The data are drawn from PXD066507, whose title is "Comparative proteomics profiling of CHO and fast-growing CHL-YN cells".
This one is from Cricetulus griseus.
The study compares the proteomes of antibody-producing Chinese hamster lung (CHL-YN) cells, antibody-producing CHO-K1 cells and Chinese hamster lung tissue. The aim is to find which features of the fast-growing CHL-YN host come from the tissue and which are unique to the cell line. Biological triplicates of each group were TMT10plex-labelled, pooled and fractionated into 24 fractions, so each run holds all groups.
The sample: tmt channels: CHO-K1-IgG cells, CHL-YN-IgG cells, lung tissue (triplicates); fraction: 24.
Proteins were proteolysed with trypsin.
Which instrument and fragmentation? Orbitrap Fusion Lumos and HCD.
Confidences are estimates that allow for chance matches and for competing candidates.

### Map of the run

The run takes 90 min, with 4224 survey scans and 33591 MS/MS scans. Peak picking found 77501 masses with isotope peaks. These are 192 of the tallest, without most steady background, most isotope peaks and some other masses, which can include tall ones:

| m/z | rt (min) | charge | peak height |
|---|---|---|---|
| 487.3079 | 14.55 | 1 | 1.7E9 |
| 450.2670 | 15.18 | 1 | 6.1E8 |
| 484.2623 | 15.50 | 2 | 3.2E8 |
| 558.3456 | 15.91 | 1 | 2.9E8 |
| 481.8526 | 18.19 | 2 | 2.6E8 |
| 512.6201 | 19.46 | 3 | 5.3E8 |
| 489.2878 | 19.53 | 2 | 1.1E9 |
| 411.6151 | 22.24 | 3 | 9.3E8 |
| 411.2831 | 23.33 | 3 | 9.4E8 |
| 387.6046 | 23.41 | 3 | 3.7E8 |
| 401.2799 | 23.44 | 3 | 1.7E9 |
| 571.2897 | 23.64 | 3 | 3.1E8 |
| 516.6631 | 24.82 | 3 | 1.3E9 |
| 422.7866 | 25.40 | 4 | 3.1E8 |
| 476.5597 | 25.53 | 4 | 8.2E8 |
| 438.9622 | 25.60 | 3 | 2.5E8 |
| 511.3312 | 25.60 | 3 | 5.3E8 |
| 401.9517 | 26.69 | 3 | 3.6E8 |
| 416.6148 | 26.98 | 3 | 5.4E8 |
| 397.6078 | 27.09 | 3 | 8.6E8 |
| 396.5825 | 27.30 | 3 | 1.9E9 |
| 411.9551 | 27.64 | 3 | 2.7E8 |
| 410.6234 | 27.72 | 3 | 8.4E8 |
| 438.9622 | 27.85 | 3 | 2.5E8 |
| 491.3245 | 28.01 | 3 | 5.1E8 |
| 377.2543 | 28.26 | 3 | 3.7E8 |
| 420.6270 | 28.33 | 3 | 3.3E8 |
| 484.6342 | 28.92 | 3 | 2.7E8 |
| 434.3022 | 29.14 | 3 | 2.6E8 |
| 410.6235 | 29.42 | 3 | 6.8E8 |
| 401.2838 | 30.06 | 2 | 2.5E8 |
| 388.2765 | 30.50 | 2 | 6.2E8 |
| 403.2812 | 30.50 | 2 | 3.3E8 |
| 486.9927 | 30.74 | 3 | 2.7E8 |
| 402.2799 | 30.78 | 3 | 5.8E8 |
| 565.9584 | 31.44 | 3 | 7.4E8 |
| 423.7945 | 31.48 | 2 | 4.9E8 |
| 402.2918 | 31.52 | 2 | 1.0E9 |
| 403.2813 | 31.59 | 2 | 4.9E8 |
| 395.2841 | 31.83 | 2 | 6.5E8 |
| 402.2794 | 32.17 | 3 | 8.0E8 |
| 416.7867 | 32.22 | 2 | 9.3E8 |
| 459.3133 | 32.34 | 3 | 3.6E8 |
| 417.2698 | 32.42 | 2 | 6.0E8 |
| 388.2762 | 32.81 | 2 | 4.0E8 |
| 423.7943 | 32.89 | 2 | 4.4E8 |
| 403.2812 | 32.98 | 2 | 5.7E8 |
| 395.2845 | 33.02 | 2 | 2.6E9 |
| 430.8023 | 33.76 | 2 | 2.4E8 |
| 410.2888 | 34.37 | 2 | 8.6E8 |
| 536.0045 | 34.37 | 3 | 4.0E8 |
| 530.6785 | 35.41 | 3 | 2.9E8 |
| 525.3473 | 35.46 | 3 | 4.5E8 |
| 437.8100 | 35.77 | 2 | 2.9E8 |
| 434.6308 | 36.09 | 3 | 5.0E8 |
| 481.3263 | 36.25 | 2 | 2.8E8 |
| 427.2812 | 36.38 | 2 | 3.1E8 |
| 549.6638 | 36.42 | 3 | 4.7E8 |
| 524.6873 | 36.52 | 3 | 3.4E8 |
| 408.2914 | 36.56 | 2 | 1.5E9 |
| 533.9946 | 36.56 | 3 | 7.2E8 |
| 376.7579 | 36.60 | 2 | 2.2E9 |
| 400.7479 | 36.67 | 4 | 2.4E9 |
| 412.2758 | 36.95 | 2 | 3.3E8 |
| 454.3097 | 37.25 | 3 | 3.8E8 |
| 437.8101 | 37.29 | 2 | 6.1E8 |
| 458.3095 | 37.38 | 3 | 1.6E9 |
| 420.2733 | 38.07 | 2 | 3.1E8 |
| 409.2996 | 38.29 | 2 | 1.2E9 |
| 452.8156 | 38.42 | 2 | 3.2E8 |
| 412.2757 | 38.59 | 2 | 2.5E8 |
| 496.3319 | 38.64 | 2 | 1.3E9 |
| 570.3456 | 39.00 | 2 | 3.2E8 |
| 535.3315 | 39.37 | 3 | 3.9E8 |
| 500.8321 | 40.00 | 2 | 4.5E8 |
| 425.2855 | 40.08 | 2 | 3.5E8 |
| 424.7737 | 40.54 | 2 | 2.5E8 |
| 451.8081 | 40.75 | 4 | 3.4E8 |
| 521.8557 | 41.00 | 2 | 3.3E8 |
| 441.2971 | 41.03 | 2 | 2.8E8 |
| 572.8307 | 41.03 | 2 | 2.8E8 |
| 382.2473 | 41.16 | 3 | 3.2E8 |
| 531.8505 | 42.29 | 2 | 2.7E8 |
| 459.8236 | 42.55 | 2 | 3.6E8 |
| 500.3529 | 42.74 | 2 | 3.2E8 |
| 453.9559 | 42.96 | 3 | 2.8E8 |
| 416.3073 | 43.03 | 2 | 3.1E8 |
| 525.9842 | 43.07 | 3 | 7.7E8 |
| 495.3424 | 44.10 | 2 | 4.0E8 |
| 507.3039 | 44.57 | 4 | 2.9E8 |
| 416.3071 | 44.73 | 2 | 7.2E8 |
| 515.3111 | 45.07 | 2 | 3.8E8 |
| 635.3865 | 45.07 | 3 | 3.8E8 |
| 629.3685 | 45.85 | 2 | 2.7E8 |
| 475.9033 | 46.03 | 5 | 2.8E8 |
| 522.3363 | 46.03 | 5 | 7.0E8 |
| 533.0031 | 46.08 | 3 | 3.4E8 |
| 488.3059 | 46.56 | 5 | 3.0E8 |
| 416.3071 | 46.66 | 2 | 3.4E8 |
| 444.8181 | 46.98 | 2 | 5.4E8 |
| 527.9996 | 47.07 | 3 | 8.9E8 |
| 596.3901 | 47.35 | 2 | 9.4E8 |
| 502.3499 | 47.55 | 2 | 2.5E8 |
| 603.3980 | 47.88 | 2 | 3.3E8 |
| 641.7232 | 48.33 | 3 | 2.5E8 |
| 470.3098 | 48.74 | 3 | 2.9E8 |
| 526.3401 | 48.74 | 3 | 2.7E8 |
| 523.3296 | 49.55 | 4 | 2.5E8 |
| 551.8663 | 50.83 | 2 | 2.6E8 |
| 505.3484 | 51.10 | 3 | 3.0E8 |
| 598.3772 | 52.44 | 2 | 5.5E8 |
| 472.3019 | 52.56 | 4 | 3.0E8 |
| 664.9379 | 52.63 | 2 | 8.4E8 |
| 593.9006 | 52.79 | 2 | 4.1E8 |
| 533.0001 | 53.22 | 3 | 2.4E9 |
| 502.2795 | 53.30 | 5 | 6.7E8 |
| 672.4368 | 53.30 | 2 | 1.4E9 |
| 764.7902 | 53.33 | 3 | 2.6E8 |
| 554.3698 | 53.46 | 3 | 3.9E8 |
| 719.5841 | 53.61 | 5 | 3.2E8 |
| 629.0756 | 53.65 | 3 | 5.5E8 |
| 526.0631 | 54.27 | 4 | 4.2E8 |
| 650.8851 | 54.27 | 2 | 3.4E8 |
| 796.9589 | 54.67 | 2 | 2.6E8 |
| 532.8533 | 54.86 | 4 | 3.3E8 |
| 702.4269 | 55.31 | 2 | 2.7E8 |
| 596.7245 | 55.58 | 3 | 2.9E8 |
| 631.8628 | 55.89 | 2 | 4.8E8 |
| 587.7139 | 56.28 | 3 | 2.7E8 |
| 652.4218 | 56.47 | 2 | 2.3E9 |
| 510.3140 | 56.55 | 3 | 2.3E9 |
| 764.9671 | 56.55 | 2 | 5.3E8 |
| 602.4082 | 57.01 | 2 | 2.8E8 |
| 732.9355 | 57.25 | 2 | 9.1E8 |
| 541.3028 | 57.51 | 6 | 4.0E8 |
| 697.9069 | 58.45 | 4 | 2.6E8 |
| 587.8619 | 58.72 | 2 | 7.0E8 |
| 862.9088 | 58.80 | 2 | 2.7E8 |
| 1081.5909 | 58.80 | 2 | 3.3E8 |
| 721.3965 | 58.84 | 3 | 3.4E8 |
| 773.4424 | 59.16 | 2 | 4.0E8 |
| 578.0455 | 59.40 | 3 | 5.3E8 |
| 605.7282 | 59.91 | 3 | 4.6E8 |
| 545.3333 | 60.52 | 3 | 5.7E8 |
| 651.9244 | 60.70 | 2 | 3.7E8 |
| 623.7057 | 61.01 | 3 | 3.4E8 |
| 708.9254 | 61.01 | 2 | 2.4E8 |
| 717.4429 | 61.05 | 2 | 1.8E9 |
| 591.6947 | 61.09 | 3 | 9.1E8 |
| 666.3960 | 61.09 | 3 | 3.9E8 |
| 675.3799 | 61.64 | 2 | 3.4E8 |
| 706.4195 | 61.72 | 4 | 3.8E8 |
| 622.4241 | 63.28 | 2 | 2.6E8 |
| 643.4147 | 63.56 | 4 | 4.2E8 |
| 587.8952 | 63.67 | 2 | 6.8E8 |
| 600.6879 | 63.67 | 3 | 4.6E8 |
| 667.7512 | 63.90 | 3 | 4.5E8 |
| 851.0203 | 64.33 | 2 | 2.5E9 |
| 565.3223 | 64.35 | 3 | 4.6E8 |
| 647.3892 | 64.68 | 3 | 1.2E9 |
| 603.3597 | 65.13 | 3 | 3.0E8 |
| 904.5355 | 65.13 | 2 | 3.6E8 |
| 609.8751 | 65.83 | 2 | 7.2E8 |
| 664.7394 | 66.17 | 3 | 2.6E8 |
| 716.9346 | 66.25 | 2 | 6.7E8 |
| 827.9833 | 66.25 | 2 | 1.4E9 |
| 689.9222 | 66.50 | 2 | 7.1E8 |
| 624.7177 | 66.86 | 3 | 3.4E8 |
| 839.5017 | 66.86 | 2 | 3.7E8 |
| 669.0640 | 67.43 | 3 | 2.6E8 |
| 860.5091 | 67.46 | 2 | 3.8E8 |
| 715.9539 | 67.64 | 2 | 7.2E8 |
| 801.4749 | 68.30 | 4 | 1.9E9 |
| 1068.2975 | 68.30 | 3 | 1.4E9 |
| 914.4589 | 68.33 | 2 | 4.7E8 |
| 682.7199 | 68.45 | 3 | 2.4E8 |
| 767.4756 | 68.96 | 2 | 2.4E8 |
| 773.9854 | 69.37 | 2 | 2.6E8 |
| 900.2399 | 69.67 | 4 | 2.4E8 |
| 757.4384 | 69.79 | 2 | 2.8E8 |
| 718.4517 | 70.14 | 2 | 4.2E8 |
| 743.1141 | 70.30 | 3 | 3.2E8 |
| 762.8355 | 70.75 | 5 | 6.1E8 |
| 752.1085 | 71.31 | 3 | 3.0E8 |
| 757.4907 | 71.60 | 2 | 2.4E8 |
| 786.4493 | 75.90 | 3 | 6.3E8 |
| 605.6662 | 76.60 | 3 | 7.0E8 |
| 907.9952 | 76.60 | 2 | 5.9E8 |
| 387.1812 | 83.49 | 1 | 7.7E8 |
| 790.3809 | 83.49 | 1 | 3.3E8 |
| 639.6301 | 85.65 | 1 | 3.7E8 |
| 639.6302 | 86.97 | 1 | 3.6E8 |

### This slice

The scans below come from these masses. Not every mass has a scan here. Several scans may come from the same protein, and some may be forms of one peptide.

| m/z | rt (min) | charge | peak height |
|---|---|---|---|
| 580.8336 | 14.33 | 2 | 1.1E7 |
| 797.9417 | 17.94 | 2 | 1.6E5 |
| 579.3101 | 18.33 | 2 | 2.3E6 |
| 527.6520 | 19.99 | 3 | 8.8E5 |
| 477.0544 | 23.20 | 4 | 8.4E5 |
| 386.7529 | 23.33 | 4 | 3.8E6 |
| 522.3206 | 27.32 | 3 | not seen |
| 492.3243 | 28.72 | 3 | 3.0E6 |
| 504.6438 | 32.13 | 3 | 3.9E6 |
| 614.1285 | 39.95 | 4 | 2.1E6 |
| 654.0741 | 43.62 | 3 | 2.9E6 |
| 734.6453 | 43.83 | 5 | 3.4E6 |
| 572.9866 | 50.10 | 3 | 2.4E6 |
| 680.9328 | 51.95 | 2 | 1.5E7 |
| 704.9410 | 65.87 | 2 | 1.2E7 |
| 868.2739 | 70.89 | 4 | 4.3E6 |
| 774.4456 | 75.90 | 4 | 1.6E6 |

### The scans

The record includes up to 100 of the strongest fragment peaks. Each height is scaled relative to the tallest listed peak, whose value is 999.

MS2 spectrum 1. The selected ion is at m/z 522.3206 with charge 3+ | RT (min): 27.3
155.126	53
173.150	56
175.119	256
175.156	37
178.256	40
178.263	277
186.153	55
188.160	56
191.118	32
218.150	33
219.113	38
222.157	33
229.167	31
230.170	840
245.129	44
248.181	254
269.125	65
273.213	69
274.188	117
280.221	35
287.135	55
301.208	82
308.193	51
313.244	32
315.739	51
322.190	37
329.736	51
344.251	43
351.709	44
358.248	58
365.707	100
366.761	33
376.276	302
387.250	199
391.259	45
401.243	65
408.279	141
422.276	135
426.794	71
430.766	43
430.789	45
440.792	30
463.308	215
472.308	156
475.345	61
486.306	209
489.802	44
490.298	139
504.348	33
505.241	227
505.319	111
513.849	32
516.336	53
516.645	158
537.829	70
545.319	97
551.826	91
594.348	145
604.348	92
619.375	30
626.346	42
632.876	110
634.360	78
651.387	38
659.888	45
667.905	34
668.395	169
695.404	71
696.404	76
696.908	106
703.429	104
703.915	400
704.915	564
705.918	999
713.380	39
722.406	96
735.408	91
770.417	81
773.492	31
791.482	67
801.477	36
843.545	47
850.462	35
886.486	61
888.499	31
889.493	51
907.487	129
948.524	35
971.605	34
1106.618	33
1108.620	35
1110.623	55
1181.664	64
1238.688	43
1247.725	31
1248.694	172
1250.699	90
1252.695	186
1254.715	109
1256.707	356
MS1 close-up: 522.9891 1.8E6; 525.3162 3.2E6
Labelled peaks:
376.276,y1 +K[+229.1629]
463.308,y2 +S
594.348,y3 +M
722.406,y4 +Q
850.462,y5 +Q
907.487,y6 +G
632.876,y7^2 +K[+229.1629]
301.208,b1 +[+229.1629]-A
329.736,b2^2 +K[+229.1629]
358.248,b3^2 +G
843.545,b4 +Q
422.276,b4^2
971.605,b5 +Q
486.306,b5^2
551.826,b6^2 +M
1247.725,y7-17
273.213,a1
516.645,p-17^3
230.170,cleaved tag
Suggested sequence: [+229.1629]-AK[+229.1629]GQQMSK[+229.1629] (99%)

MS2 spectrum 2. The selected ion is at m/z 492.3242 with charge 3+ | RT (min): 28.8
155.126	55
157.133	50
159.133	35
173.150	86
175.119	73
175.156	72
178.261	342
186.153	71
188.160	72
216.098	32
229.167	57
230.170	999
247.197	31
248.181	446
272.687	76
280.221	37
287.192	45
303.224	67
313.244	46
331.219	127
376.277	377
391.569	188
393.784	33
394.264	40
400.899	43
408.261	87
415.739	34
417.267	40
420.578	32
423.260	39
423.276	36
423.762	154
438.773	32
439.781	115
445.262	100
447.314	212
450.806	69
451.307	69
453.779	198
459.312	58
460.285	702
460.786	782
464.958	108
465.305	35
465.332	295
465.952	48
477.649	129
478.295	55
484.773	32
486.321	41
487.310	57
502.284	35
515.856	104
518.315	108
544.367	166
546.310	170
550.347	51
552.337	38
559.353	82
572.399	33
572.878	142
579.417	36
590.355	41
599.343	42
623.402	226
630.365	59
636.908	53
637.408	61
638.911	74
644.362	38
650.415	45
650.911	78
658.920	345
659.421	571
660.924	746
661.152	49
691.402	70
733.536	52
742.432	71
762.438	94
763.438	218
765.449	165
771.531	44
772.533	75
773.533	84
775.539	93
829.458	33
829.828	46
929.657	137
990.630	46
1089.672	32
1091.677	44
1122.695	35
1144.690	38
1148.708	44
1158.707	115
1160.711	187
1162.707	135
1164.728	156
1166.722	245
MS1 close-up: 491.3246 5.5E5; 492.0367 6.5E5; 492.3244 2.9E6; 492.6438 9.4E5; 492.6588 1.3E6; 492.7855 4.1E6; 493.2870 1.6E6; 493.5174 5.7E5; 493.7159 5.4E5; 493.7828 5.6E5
Labelled peaks:
376.277,y1 +K[+229.1629]
733.536,y2 +K[+229.1629]
929.657,y4 +PV
465.332,y4^2
515.856,y5^2 +T
572.878,y6^2 +N
331.219,b1 +[+229.1629]-T
445.262,b2 +N
546.310,b3 +T
742.432,b5 +PV
550.347,b6^2 +K[+229.1629]
303.224,a1
417.267,a2
518.315,a3
486.321,p-18^3
230.170,cleaved tag
Suggested sequence: [+229.1629]-TNTPVK[+229.1629]K[+229.1629] (90%)

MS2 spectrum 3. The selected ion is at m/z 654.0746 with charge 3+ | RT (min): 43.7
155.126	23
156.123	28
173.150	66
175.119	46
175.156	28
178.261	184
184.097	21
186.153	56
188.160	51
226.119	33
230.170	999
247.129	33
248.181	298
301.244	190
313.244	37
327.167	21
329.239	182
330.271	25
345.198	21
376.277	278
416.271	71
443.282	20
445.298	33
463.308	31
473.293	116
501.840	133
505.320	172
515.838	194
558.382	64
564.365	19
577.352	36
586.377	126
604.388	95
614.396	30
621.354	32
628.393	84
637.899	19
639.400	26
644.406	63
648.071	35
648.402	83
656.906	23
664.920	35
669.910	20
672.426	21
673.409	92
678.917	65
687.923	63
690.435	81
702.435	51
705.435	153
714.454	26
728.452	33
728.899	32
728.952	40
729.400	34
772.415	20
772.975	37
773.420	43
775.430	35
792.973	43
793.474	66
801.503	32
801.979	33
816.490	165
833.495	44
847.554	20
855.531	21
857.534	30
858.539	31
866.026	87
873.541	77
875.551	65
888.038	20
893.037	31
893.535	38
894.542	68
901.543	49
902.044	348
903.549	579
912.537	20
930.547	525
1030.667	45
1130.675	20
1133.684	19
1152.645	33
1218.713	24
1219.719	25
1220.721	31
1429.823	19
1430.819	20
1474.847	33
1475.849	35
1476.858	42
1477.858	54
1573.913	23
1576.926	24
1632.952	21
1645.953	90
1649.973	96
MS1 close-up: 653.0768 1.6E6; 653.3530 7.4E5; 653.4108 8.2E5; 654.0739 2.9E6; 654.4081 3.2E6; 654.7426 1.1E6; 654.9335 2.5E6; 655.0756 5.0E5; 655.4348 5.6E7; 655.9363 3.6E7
Labelled peaks:
376.277,y1 +K[+229.1629]
505.320,y2 +E
604.388,y3 +V
705.435,y4 +T
833.495,y5 +Q
930.547,y6 +P
644.406,y7^2 +K[+229.1629]
687.923,y8^2 +S
772.975,y10^2 +GI
816.490,y11^2 +S
329.239,b1 +[+229.1629]-V
416.271,b2 +S
473.293,b3 +G
586.377,b4 +I
673.409,b5 +S
1030.667,b6 +K[+229.1629]
515.838,b6^2
564.365,b7^2 +P
628.393,b8^2 +Q
678.917,b9^2 +T
728.452,b10^2 +V
792.973,b11^2 +E
912.537,y6-18
669.910,b9-18^2
301.244,a1
445.298,a3
558.382,a4
648.071,p-18^3
648.402,p-17^3
327.167,internal-PQT
230.170,cleaved tag
728.952,b10^2+i
793.474,b11^2+i
Suggested sequence: [+229.1629]-VSGISK[+229.1629]PQTVEK[+229.1629] (99%)

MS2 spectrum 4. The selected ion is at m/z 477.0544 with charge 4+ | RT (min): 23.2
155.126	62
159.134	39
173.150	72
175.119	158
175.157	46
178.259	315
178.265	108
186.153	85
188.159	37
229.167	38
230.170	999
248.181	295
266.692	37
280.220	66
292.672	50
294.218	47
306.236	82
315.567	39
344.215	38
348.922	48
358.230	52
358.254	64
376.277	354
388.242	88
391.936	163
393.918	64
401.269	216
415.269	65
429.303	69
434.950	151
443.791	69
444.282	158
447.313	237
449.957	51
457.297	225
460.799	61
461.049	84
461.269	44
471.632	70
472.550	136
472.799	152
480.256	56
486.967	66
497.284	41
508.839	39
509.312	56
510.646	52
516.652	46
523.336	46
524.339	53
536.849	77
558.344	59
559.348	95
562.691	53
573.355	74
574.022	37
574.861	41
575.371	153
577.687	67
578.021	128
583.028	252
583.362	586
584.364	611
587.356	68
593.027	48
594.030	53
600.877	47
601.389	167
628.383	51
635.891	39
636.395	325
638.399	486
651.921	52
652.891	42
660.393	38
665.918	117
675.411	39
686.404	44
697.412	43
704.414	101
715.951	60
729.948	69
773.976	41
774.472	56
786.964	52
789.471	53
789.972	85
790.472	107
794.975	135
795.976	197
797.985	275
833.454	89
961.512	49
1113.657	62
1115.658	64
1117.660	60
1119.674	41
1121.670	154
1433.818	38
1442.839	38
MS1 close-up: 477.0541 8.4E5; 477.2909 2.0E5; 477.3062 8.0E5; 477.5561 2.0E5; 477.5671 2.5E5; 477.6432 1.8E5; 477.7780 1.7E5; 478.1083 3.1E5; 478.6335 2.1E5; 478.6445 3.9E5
Labelled peaks:
376.277,y1 +K[+229.1629]
447.313,y2 +A
575.371,y3 +Q
704.414,y4 +E
833.454,y5 +E
961.512,y6 +Q
294.218,b1^2 +[+229.1629]-K[+229.1629]
315.567,b2^3 +K[+229.1629]
358.254,b3^3 +Q
401.269,b4^3 +E
665.918,b5^2 +E
444.282,b5^3
729.948,b6^2 +Q
486.967,b6^3
510.646,b7^3 +A
429.303,y2-18
558.344,y3-17
686.404,y4-18
472.550,p-18^4
472.799,p-17^4
230.170,cleaved tag
Suggested sequence: [+229.1629]-K[+229.1629]K[+229.1629]QEEQAK[+229.1629] (99%)

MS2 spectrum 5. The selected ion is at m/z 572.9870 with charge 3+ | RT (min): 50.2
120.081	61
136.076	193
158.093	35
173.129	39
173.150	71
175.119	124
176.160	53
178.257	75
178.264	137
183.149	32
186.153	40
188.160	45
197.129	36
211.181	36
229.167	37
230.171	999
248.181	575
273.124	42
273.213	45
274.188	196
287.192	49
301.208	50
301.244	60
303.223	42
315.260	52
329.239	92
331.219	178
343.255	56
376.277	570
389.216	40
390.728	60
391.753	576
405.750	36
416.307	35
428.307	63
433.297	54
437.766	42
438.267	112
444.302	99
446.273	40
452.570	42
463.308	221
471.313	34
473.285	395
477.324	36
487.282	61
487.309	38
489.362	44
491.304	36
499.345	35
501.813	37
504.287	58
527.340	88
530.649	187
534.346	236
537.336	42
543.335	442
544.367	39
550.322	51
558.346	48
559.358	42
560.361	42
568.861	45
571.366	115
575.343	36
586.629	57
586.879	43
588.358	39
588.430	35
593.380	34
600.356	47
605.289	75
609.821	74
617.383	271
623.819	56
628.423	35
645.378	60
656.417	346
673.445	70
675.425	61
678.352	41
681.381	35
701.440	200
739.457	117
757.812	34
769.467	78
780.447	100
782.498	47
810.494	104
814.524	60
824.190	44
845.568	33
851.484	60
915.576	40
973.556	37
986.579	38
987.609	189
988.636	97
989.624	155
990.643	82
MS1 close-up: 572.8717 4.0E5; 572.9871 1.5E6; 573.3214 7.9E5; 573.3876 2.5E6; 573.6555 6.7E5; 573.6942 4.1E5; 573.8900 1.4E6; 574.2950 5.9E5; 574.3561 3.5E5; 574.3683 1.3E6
Labelled peaks: no ion series assigned
Suggested sequence: unidentified

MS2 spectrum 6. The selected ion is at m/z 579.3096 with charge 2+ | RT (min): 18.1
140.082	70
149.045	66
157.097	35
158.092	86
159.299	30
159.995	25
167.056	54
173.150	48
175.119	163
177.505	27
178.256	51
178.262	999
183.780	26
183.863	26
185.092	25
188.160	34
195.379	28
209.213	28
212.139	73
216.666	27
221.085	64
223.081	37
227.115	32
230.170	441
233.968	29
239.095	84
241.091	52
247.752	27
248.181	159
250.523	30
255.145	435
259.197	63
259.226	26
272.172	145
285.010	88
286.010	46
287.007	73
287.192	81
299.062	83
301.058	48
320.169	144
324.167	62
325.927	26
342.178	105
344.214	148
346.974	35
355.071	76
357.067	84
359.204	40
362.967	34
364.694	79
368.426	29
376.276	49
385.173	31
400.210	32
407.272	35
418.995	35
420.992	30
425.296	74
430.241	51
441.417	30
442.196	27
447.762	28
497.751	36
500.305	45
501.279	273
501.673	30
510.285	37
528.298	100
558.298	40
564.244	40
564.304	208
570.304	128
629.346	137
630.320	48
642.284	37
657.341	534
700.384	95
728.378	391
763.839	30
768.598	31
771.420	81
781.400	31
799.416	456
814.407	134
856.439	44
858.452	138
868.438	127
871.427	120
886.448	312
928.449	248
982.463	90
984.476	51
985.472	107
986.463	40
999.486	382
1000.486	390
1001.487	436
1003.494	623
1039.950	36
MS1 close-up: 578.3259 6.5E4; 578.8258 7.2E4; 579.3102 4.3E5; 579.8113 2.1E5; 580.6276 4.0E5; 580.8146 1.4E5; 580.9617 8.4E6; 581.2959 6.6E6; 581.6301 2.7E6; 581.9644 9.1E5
Labelled peaks:
175.119,y1 +R
272.172,y2 +P
359.204,y3 +S
430.241,y4 +A
501.279,y5 +A
630.320,y6 +E
814.407,y8 +PS
871.427,y9 +G
287.192,b1 +[+229.1629]-G
344.214,b2 +G
528.298,b4 +PS
657.341,b5 +E
728.378,b6 +A
799.416,b7 +A
886.448,b8 +S
158.092,y1-17
255.145,y2-17
342.178,y3-17
510.285,b4-18
781.400,b7-18
868.438,b8-18
259.197,a1
500.305,a4
629.346,a5
700.384,a6
771.420,a7
858.452,a8
570.304,p-18^2
385.173,internal-PSEA
230.170,cleaved tag
Suggested sequence: [+229.1629]-GGPSEAASPR (99%)

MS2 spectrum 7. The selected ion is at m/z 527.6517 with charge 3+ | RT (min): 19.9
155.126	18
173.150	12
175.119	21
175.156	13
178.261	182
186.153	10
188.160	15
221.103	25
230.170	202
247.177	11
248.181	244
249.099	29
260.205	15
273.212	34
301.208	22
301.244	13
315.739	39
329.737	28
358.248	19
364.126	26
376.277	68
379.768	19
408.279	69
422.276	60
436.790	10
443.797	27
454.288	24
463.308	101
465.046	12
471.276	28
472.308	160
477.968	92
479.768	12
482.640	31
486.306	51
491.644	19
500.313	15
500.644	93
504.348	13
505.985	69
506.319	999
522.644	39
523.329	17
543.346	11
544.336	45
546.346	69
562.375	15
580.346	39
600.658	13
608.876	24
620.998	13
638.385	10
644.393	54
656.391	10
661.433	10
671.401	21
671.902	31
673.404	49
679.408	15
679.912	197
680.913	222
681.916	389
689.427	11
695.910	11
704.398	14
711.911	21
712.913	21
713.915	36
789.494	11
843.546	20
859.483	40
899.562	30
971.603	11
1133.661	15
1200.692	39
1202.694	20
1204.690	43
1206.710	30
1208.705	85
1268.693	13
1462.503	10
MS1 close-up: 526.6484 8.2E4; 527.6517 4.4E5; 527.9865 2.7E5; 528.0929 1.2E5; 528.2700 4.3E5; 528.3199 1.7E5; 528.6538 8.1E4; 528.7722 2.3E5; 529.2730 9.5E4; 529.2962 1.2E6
Compared with scan 1, the neutral mass is about 15.99 Da heavier. Shared peaks include that scan's b2^2, b3^2, b4, b4^2, b5, b5^2, y1 and y2.
Labelled peaks:
376.277,y1 +K[+229.1629]
463.308,y2 +S
301.208,b1 +[+229.1629]-A
329.737,b2^2 +K[+229.1629]
358.248,b3^2 +G
843.546,b4 +Q
422.276,b4^2
971.603,b5 +Q
486.306,b5^2
546.346,y3-64
859.483,y6-64
273.212,a1
506.319,p-64^3
230.170,cleaved tag
Suggested sequence: [+229.1629]-AK[+229.1629]GQQM[+15.9949]SK[+229.1629] (90%)

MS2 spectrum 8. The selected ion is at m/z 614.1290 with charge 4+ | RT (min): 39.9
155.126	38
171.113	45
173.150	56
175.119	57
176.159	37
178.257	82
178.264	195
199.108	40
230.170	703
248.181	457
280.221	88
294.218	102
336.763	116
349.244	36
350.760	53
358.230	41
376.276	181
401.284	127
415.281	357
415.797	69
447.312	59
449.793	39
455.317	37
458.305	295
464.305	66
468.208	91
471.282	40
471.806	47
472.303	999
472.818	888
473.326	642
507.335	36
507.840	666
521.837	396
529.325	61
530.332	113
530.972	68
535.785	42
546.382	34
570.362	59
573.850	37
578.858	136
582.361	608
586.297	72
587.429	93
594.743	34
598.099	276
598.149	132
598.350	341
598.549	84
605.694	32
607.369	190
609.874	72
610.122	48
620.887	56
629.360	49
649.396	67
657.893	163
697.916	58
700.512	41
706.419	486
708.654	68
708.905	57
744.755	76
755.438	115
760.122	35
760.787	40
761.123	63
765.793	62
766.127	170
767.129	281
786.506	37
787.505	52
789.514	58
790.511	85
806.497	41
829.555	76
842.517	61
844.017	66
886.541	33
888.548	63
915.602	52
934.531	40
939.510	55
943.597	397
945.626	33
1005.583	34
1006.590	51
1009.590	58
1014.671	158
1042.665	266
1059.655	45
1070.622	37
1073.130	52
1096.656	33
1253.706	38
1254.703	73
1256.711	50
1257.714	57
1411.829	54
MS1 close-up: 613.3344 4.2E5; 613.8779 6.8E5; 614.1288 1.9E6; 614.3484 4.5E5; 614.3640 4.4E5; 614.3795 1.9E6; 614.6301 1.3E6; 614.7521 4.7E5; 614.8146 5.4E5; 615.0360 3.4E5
Labelled peaks:
376.276,y1 +K[+229.1629]
473.326,y2 +P
415.797,y3^2 +K[+229.1629]
472.818,y4^2 +N
1059.655,y5 +N[+0.9840]
530.332,y5^2
578.858,y6^2 +P
607.369,y7^2 +G
657.893,y8^2 +T
1411.829,y9 +P
706.419,y9^2
471.282,y9^3
587.429,b1 +[+229.1629]-K[+229.1629]
294.218,b1^2
700.512,b2 +I
350.760,b2^2
829.555,b3 +E
415.281,b3^2
943.597,b4 +N
472.303,b4^2
1042.665,b5 +V
521.837,b5^2
570.362,b6^2 +P
620.887,b7^2 +T
649.396,b8^2 +G
755.438,b10^2 +PN[+0.9840]
455.317,y2-18
464.305,y4-17^2
915.602,a4
1014.671,a5
609.874,p-17^4
171.113,internal-PT-28
199.108,internal-PT
468.208,internal-PTGPN[+0.9840]
230.170,cleaved tag
610.122,p-17^4+i
Suggested sequence: [+229.1629]-K[+229.1629]IENVPTGPN[+0.9840]NK[+229.1629]PK[+229.1629] (98%)

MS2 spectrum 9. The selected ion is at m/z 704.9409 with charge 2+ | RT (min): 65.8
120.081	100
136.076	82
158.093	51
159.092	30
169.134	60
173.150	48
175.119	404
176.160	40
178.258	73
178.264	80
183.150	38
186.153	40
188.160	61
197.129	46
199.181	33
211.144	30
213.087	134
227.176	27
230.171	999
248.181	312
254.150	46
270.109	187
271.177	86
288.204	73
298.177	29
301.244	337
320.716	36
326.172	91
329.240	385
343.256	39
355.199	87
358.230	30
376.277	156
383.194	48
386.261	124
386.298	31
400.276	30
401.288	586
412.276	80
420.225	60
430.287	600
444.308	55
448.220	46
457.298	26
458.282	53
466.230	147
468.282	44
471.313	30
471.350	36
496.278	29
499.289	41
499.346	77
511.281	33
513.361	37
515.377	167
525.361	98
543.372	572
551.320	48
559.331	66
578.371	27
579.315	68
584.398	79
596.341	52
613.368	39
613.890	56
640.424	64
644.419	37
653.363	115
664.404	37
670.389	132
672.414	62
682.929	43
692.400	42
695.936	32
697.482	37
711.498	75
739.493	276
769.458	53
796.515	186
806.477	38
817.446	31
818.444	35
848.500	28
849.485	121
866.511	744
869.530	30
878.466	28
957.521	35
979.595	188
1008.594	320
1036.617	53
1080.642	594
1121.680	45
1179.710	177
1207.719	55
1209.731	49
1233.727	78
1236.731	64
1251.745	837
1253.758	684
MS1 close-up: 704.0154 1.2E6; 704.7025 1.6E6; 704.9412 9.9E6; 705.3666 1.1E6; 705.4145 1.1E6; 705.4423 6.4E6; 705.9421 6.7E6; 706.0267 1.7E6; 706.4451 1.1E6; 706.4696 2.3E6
Labelled peaks:
175.119,y1 +R
288.204,y2 +L
401.288,y3 +I
613.368,y5 +PD
670.389,y6 +G
769.458,y7 +V
866.511,y8 +P
979.595,y9 +L
1080.642,y10 +T
329.240,b1 +[+229.1629]-V
430.287,b2 +T
543.372,b3 +L
640.424,b4 +P
739.493,b5 +V
796.515,b6 +G
1008.594,b8 +PD
1121.680,b9 +I
158.093,y1-17
271.177,y2-17
499.289,y4-17
596.341,y5-17
653.363,y6-17
848.500,y8-18
849.485,y8-17
412.276,b2-18
525.361,b3-18
301.244,a1
515.377,a3
711.498,a5
695.936,p-18^2
169.134,internal-PV-28
183.150,internal-LP-28
197.129,internal-PV
199.181,internal-IL-28
211.144,internal-LP
213.087,internal-PD
227.176,internal-IL
254.150,internal-PVG
270.109,internal-GPD
326.172,internal-PDI
383.194,internal-GPDI
466.230,internal-PVGPD
579.315,internal-PVGPDI
230.171,cleaved tag
Suggested sequence: [+229.1629]-VTLPVGPDILR (99%)

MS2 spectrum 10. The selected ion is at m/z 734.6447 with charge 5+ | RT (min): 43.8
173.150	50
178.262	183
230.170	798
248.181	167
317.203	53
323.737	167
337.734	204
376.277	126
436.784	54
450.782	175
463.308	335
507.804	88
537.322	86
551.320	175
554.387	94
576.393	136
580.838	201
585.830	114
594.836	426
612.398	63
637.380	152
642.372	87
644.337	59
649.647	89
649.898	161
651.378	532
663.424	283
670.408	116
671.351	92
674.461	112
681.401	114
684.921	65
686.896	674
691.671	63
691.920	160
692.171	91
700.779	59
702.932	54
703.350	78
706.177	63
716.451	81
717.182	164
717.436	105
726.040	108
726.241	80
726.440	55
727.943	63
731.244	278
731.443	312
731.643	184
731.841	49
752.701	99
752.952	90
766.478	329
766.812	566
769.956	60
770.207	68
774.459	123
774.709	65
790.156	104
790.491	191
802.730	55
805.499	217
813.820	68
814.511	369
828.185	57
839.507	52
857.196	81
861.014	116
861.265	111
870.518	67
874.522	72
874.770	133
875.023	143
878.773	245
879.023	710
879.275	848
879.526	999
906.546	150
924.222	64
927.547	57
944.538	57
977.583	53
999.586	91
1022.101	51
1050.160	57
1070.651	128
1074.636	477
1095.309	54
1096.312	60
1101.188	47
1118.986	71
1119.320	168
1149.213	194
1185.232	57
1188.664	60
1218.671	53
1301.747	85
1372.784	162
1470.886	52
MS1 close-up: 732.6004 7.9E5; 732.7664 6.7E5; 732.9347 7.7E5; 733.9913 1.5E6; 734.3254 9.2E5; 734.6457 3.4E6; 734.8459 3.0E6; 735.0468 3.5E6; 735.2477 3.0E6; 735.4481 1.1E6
Labelled peaks:
376.277,y1 +K[+229.1629]
463.308,y2 +S
576.393,y3 +L
663.424,y4 +S
805.499,y6 +AA
906.546,y7 +T
977.583,y8 +A
1074.636,y9 +P
716.451,y10^2 +K[+229.1629]
814.511,y12^2 +PV
1050.160,y15^2 +GGK[+229.1629]
1149.213,y17^2 +PT
766.478,y17^3
790.156,y18^3 +A
317.203,b1 +[+229.1629]-S
674.461,b2 +K[+229.1629]
337.734,b2^2
450.782,b4^2 +PE
507.804,b5^2 +N
551.320,b6^2 +S
1188.664,b7 +S
594.836,b7^2
1301.747,b8 +L
651.378,b8^2
1372.784,b9 +A
686.896,b9^2
681.401,b14^3
717.436,y5-17
585.830,b7-18^2
642.372,b8-18^2
731.244,p-17^5
554.387,internal-K[+229.1629]PV
670.408,internal-PTGGK[+229.1629]
230.170,cleaved tag
731.443,p-17^5+i
731.643,p-17^5+2i
731.841,p-17^5+3i
766.812,y17^3+i
790.491,y18^3+i
Suggested sequence: [+229.1629]-SK[+229.1629]PENSSLAPTGGK[+229.1629]PVK[+229.1629]PATAASLSK[+229.1629] (99%)

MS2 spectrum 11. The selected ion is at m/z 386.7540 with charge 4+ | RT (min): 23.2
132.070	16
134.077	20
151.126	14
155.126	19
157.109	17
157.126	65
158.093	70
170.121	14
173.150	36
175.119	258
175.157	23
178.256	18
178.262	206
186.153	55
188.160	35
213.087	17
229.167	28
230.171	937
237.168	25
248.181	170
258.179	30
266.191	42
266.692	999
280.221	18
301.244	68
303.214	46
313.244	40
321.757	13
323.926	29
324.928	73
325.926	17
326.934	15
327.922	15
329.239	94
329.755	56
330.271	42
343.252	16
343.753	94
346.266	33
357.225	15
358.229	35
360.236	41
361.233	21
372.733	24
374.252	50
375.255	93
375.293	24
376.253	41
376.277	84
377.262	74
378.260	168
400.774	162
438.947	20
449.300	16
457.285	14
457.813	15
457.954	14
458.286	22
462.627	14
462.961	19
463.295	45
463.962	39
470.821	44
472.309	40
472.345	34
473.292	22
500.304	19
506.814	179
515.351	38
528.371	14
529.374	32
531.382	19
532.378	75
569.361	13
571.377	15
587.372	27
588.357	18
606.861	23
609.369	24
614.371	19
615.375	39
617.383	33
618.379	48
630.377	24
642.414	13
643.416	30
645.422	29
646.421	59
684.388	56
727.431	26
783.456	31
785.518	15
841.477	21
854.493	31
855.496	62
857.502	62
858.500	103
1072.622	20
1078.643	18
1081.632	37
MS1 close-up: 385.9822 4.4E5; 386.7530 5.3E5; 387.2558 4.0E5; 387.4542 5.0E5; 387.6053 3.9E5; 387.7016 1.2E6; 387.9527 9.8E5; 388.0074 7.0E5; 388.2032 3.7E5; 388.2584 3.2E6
Labelled peaks:
175.119,y1 +R
532.378,y2 +K[+229.1629]
266.692,y2^2
372.733,y4^2 +PD
858.500,y5 +N
329.239,b1 +[+229.1629]-V
343.753,b2^2 +K[+229.1629]
400.774,b3^2 +N
449.300,b4^2 +P
506.814,b5^2 +D
157.109,y1-18
158.093,y1-17
515.351,y2-17
258.179,y2-17^2
630.377,y3-17
727.431,y4-17
841.477,y5-17
301.244,a1
569.361,internal-K[+229.1629]NP
684.388,internal-K[+229.1629]NPD
230.171,cleaved tag
Suggested sequence: [+229.1629]-VK[+229.1629]NPDK[+229.1629]R (99%)

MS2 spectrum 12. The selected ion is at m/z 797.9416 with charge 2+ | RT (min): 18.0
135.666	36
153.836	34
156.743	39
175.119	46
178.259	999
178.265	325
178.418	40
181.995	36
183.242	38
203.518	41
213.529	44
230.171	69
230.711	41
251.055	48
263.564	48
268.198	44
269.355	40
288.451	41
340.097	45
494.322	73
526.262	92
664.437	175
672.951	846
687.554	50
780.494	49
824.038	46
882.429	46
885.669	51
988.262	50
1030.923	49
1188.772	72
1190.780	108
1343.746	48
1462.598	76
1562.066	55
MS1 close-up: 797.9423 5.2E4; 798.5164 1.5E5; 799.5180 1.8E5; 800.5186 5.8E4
Labelled peaks: no ion series assigned
Suggested sequence: no confident match

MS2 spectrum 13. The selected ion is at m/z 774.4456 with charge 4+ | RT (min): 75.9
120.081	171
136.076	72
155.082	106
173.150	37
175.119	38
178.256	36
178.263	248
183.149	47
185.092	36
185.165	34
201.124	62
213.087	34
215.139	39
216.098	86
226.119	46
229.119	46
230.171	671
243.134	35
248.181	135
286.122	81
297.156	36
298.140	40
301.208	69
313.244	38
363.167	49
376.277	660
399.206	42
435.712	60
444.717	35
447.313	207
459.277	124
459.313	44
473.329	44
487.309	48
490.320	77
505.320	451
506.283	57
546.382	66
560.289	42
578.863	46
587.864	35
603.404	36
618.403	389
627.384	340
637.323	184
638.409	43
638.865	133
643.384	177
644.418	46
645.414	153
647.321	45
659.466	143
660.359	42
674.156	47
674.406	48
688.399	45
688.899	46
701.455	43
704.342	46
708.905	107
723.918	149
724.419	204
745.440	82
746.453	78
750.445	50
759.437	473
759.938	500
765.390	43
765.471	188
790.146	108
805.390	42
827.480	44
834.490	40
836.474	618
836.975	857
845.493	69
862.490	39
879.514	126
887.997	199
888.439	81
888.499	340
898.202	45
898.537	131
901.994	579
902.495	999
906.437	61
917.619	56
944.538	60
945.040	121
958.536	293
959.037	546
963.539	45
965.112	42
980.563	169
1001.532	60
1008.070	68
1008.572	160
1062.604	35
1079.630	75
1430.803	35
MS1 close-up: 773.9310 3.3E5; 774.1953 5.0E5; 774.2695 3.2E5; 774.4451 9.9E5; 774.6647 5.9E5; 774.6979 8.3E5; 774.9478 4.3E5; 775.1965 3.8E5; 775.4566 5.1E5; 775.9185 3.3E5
Labelled peaks:
376.277,y1 +K[+229.1629]
505.320,y2 +E
618.403,y3 +L
765.471,y4 +F
879.514,y5 +N
980.563,y6 +T
1079.630,y7 +V
301.208,b1 +[+229.1629]-A
459.277,b3 +GT
724.419,b6 +PAP
638.865,b11^2
688.399,b12^2 +V
723.918,b13^2 +A
759.437,b14^2 +A
836.474,b16^2 +PG
901.994,b17^2 +M
958.536,b18^2 +L
1008.070,b19^2 +V
487.309,y2-18
862.490,y5-17
963.539,y6-17
1062.604,y7-17
226.119,internal-APG
286.122,internal-PGM
297.156,internal-AAPG
363.167,internal-TNF
399.206,internal-PGML
120.081,F immonium
230.171,cleaved tag
688.899,b12^2+i
759.938,b14^2+i
836.975,b16^2+i
902.495,b17^2+i
959.037,b18^2+i
1008.572,b19^2+i
Suggested sequence: [+229.1629]-AGTPAPLARPDVAAPGMLVVTNFLEK[+229.1629] with an M+1 precursor (99%)

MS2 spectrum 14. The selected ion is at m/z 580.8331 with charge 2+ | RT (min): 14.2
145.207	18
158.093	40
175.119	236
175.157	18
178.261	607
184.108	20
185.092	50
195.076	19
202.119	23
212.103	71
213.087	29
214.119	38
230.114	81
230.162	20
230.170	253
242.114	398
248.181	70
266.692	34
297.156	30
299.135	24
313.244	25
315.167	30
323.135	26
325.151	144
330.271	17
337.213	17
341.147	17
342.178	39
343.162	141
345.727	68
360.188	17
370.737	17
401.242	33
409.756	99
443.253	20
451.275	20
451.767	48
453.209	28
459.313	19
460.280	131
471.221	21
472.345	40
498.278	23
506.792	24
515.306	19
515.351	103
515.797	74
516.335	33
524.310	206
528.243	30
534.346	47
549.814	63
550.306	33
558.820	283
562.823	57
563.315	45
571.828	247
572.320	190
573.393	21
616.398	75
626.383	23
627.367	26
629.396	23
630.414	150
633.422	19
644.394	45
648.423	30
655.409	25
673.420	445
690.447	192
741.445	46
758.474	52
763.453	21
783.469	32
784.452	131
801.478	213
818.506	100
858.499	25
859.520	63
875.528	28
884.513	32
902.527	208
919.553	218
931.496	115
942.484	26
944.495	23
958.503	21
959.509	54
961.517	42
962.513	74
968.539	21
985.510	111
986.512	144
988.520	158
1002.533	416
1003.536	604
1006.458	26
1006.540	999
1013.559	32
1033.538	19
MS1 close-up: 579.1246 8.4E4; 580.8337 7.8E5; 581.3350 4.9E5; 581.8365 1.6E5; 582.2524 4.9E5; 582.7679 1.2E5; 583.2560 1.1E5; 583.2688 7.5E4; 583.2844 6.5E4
Labelled peaks:
175.119,y1 +R
633.422,y3 +TK[+229.1629]
690.447,y4 +G
345.727,y4^2
818.506,y5 +Q
409.756,y5^2
919.553,y6 +T
460.280,y6^2
524.310,y7^2 +Q
242.114,b2 +[+42.0106]-AQ
343.162,b3 +T
471.221,b4 +Q
528.243,b5 +G
158.093,y1-17
515.351,y2-17
616.398,y3-17
673.420,y4-17
337.213,y4-17^2
801.478,y5-17
401.242,y5-17^2
902.527,y6-17
451.275,y6-18^2
451.767,y6-17^2
515.306,y7-18^2
515.797,y7-17^2
325.151,b3-18
453.209,b4-18
968.539,b7-18
214.119,a2
315.167,a3
571.828,p-18^2
572.320,p-17^2
516.335,internal-GTK[+229.1629]
644.394,internal-QGTK[+229.1629]
230.170,cleaved tag
Suggested sequence: [+42.0106]-AQTQGTK[+229.1629]R (99%)

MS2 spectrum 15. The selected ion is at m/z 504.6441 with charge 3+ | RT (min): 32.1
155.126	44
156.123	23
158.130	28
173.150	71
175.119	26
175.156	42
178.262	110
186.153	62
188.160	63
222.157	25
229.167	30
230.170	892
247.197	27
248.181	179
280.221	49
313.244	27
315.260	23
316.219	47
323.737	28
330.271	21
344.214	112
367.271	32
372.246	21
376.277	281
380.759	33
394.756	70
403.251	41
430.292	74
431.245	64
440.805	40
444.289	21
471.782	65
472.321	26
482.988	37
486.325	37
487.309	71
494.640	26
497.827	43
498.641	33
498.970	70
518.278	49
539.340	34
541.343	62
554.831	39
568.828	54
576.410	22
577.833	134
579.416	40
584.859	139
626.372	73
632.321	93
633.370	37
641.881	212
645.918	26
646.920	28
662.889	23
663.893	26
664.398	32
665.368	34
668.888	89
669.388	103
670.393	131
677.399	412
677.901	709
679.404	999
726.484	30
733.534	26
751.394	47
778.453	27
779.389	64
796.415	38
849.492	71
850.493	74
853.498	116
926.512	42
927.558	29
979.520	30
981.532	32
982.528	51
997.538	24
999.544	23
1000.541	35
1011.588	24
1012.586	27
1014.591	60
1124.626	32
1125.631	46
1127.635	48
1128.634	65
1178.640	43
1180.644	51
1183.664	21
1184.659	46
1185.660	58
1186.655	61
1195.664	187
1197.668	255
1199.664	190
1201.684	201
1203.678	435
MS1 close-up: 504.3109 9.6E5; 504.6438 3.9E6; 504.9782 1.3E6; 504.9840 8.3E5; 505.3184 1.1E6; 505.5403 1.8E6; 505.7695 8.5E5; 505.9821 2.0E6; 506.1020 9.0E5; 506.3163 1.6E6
Labelled peaks:
376.277,y1 +K[+229.1629]
733.534,y2 +K[+229.1629]
367.271,y2^2
440.805,y3^2 +F
497.827,y4^2 +N
541.343,y5^2 +S
584.859,y6^2 +S
344.214,b1 +[+229.1629]-N
431.245,b2 +S
518.278,b3 +S
632.321,b4 +N
779.389,b5 +F
568.828,b6^2 +K[+229.1629]
316.219,a1
403.251,a2
751.394,a5
498.641,p-18^3
498.970,p-17^3
230.170,cleaved tag
Suggested sequence: [+229.1629]-NSSNFK[+229.1629]K[+229.1629] (90%)

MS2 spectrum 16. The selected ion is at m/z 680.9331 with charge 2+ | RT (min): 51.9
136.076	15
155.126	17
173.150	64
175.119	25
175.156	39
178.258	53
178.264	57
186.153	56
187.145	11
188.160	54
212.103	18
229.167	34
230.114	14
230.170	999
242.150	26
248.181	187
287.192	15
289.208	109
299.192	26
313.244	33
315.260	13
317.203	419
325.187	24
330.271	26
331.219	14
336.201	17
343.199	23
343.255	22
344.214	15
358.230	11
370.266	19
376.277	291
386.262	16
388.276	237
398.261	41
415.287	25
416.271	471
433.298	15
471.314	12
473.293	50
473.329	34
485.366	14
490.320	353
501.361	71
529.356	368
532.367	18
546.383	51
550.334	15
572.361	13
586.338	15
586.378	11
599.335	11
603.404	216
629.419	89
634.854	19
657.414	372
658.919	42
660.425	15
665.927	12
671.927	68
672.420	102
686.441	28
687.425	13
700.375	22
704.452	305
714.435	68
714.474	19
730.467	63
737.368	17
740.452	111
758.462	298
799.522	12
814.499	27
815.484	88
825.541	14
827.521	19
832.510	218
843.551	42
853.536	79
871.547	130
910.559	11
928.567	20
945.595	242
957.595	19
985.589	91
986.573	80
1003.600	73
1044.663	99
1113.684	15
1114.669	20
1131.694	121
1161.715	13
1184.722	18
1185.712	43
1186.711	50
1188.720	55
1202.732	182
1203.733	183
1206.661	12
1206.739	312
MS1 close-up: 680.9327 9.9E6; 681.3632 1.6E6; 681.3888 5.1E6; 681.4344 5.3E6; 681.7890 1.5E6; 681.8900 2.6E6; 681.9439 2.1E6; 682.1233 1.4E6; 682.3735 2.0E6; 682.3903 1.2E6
Labelled peaks:
376.277,y1 +K[+229.1629]
490.320,y2 +N
603.404,y3 +I
704.452,y4 +T
832.510,y5 +Q
945.595,y6 +L
1044.663,y7 +V
317.203,b1 +[+229.1629]-S
416.271,b2 +V
529.356,b3 +L
657.414,b4 +Q
758.462,b5 +T
871.547,b6 +I
985.589,b7 +N
586.378,y3-17
686.441,y4-18
687.425,y4-17
344.214,y4-17^2
814.499,y5-18
815.484,y5-17
928.567,y6-17
398.261,b2-18
740.452,b5-18
853.536,b6-18
289.208,a1
388.276,a2
501.361,a3
629.419,a4
730.467,a5
843.551,a6
957.595,a7
671.927,p-18^2
672.420,p-17^2
212.103,internal-QT-18
230.114,internal-QT
242.150,internal-LQ
325.187,internal-LQT-18
343.199,internal-LQT
230.170,cleaved tag
Suggested sequence: [+229.1629]-SVLQTINK[+229.1629] (99%)

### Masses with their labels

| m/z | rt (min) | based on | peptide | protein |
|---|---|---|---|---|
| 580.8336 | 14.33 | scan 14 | [+42.0106]-AQTQGTK[+229.1629]R | Hdac1 |
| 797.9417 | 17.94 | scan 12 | unassigned | - |
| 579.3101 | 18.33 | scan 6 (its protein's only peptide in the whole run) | [+229.1629]-GGPSEAASPR | Tmem245 (rests on one peptide) |
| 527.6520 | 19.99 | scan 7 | [+229.1629]-AK[+229.1629]GQQM[+15.9949]SK[+229.1629] | Ebna1bp2 |
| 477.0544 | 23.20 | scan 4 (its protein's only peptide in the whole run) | [+229.1629]-K[+229.1629]K[+229.1629]QEEQAK[+229.1629] | Upf2 (rests on one peptide) |
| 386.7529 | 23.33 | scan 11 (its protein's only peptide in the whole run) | [+229.1629]-VK[+229.1629]NPDK[+229.1629]R | Snx4 (rests on one peptide) |
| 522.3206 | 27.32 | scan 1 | [+229.1629]-AK[+229.1629]GQQMSK[+229.1629] | Ebna1bp2 |
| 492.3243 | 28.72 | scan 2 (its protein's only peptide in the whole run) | [+229.1629]-TNTPVK[+229.1629]K[+229.1629] | Srek1 (rests on one peptide) |
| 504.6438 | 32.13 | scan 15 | [+229.1629]-NSSNFK[+229.1629]K[+229.1629] | Hdac1 |
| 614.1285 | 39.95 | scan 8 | [+229.1629]-K[+229.1629]IENVPTGPN[+0.9840]NK[+229.1629]PK[+229.1629] | Peptidyl-prolyl cis-trans isomerase (A0A8C2N0X8) |
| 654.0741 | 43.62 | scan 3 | [+229.1629]-VSGISK[+229.1629]PQTVEK[+229.1629] | Cytospin-A (A0A8C2MQX5) |
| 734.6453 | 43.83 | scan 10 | [+229.1629]-SK[+229.1629]PENSSLAPTGGK[+229.1629]PVK[+229.1629]PATAASLSK[+229.1629] | Cytospin-A (A0A8C2MQX5) |
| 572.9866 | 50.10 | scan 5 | unassigned | - |
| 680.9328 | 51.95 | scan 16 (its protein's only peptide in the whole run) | [+229.1629]-SVLQTINK[+229.1629] | Slc16a1 (rests on one peptide) |
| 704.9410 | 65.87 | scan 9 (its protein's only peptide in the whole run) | [+229.1629]-VTLPVGPDILR | Myelin and lymphocyte protein-like isoform 1 (A0A061HUF6) (rests on one peptide) |
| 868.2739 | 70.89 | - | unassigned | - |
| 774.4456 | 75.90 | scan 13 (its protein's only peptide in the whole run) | [+229.1629]-AGTPAPLARPDVAAPGMLVVTNFLEK[+229.1629] with an M+1 precursor | Spata5 (rests on one peptide) |

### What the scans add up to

- Scans 3 and 10: 2 peptides of Cytospin-A (LOC100768534, A0A8C2MQX5). These scans cover residues 31-68 of its 1135 residues.
- Scans 14 and 15: 2 peptides of Histone deacetylase 1 (Hdac1, G3H942). These scans cover residues 2-9 and 433-439 of its 482 residues.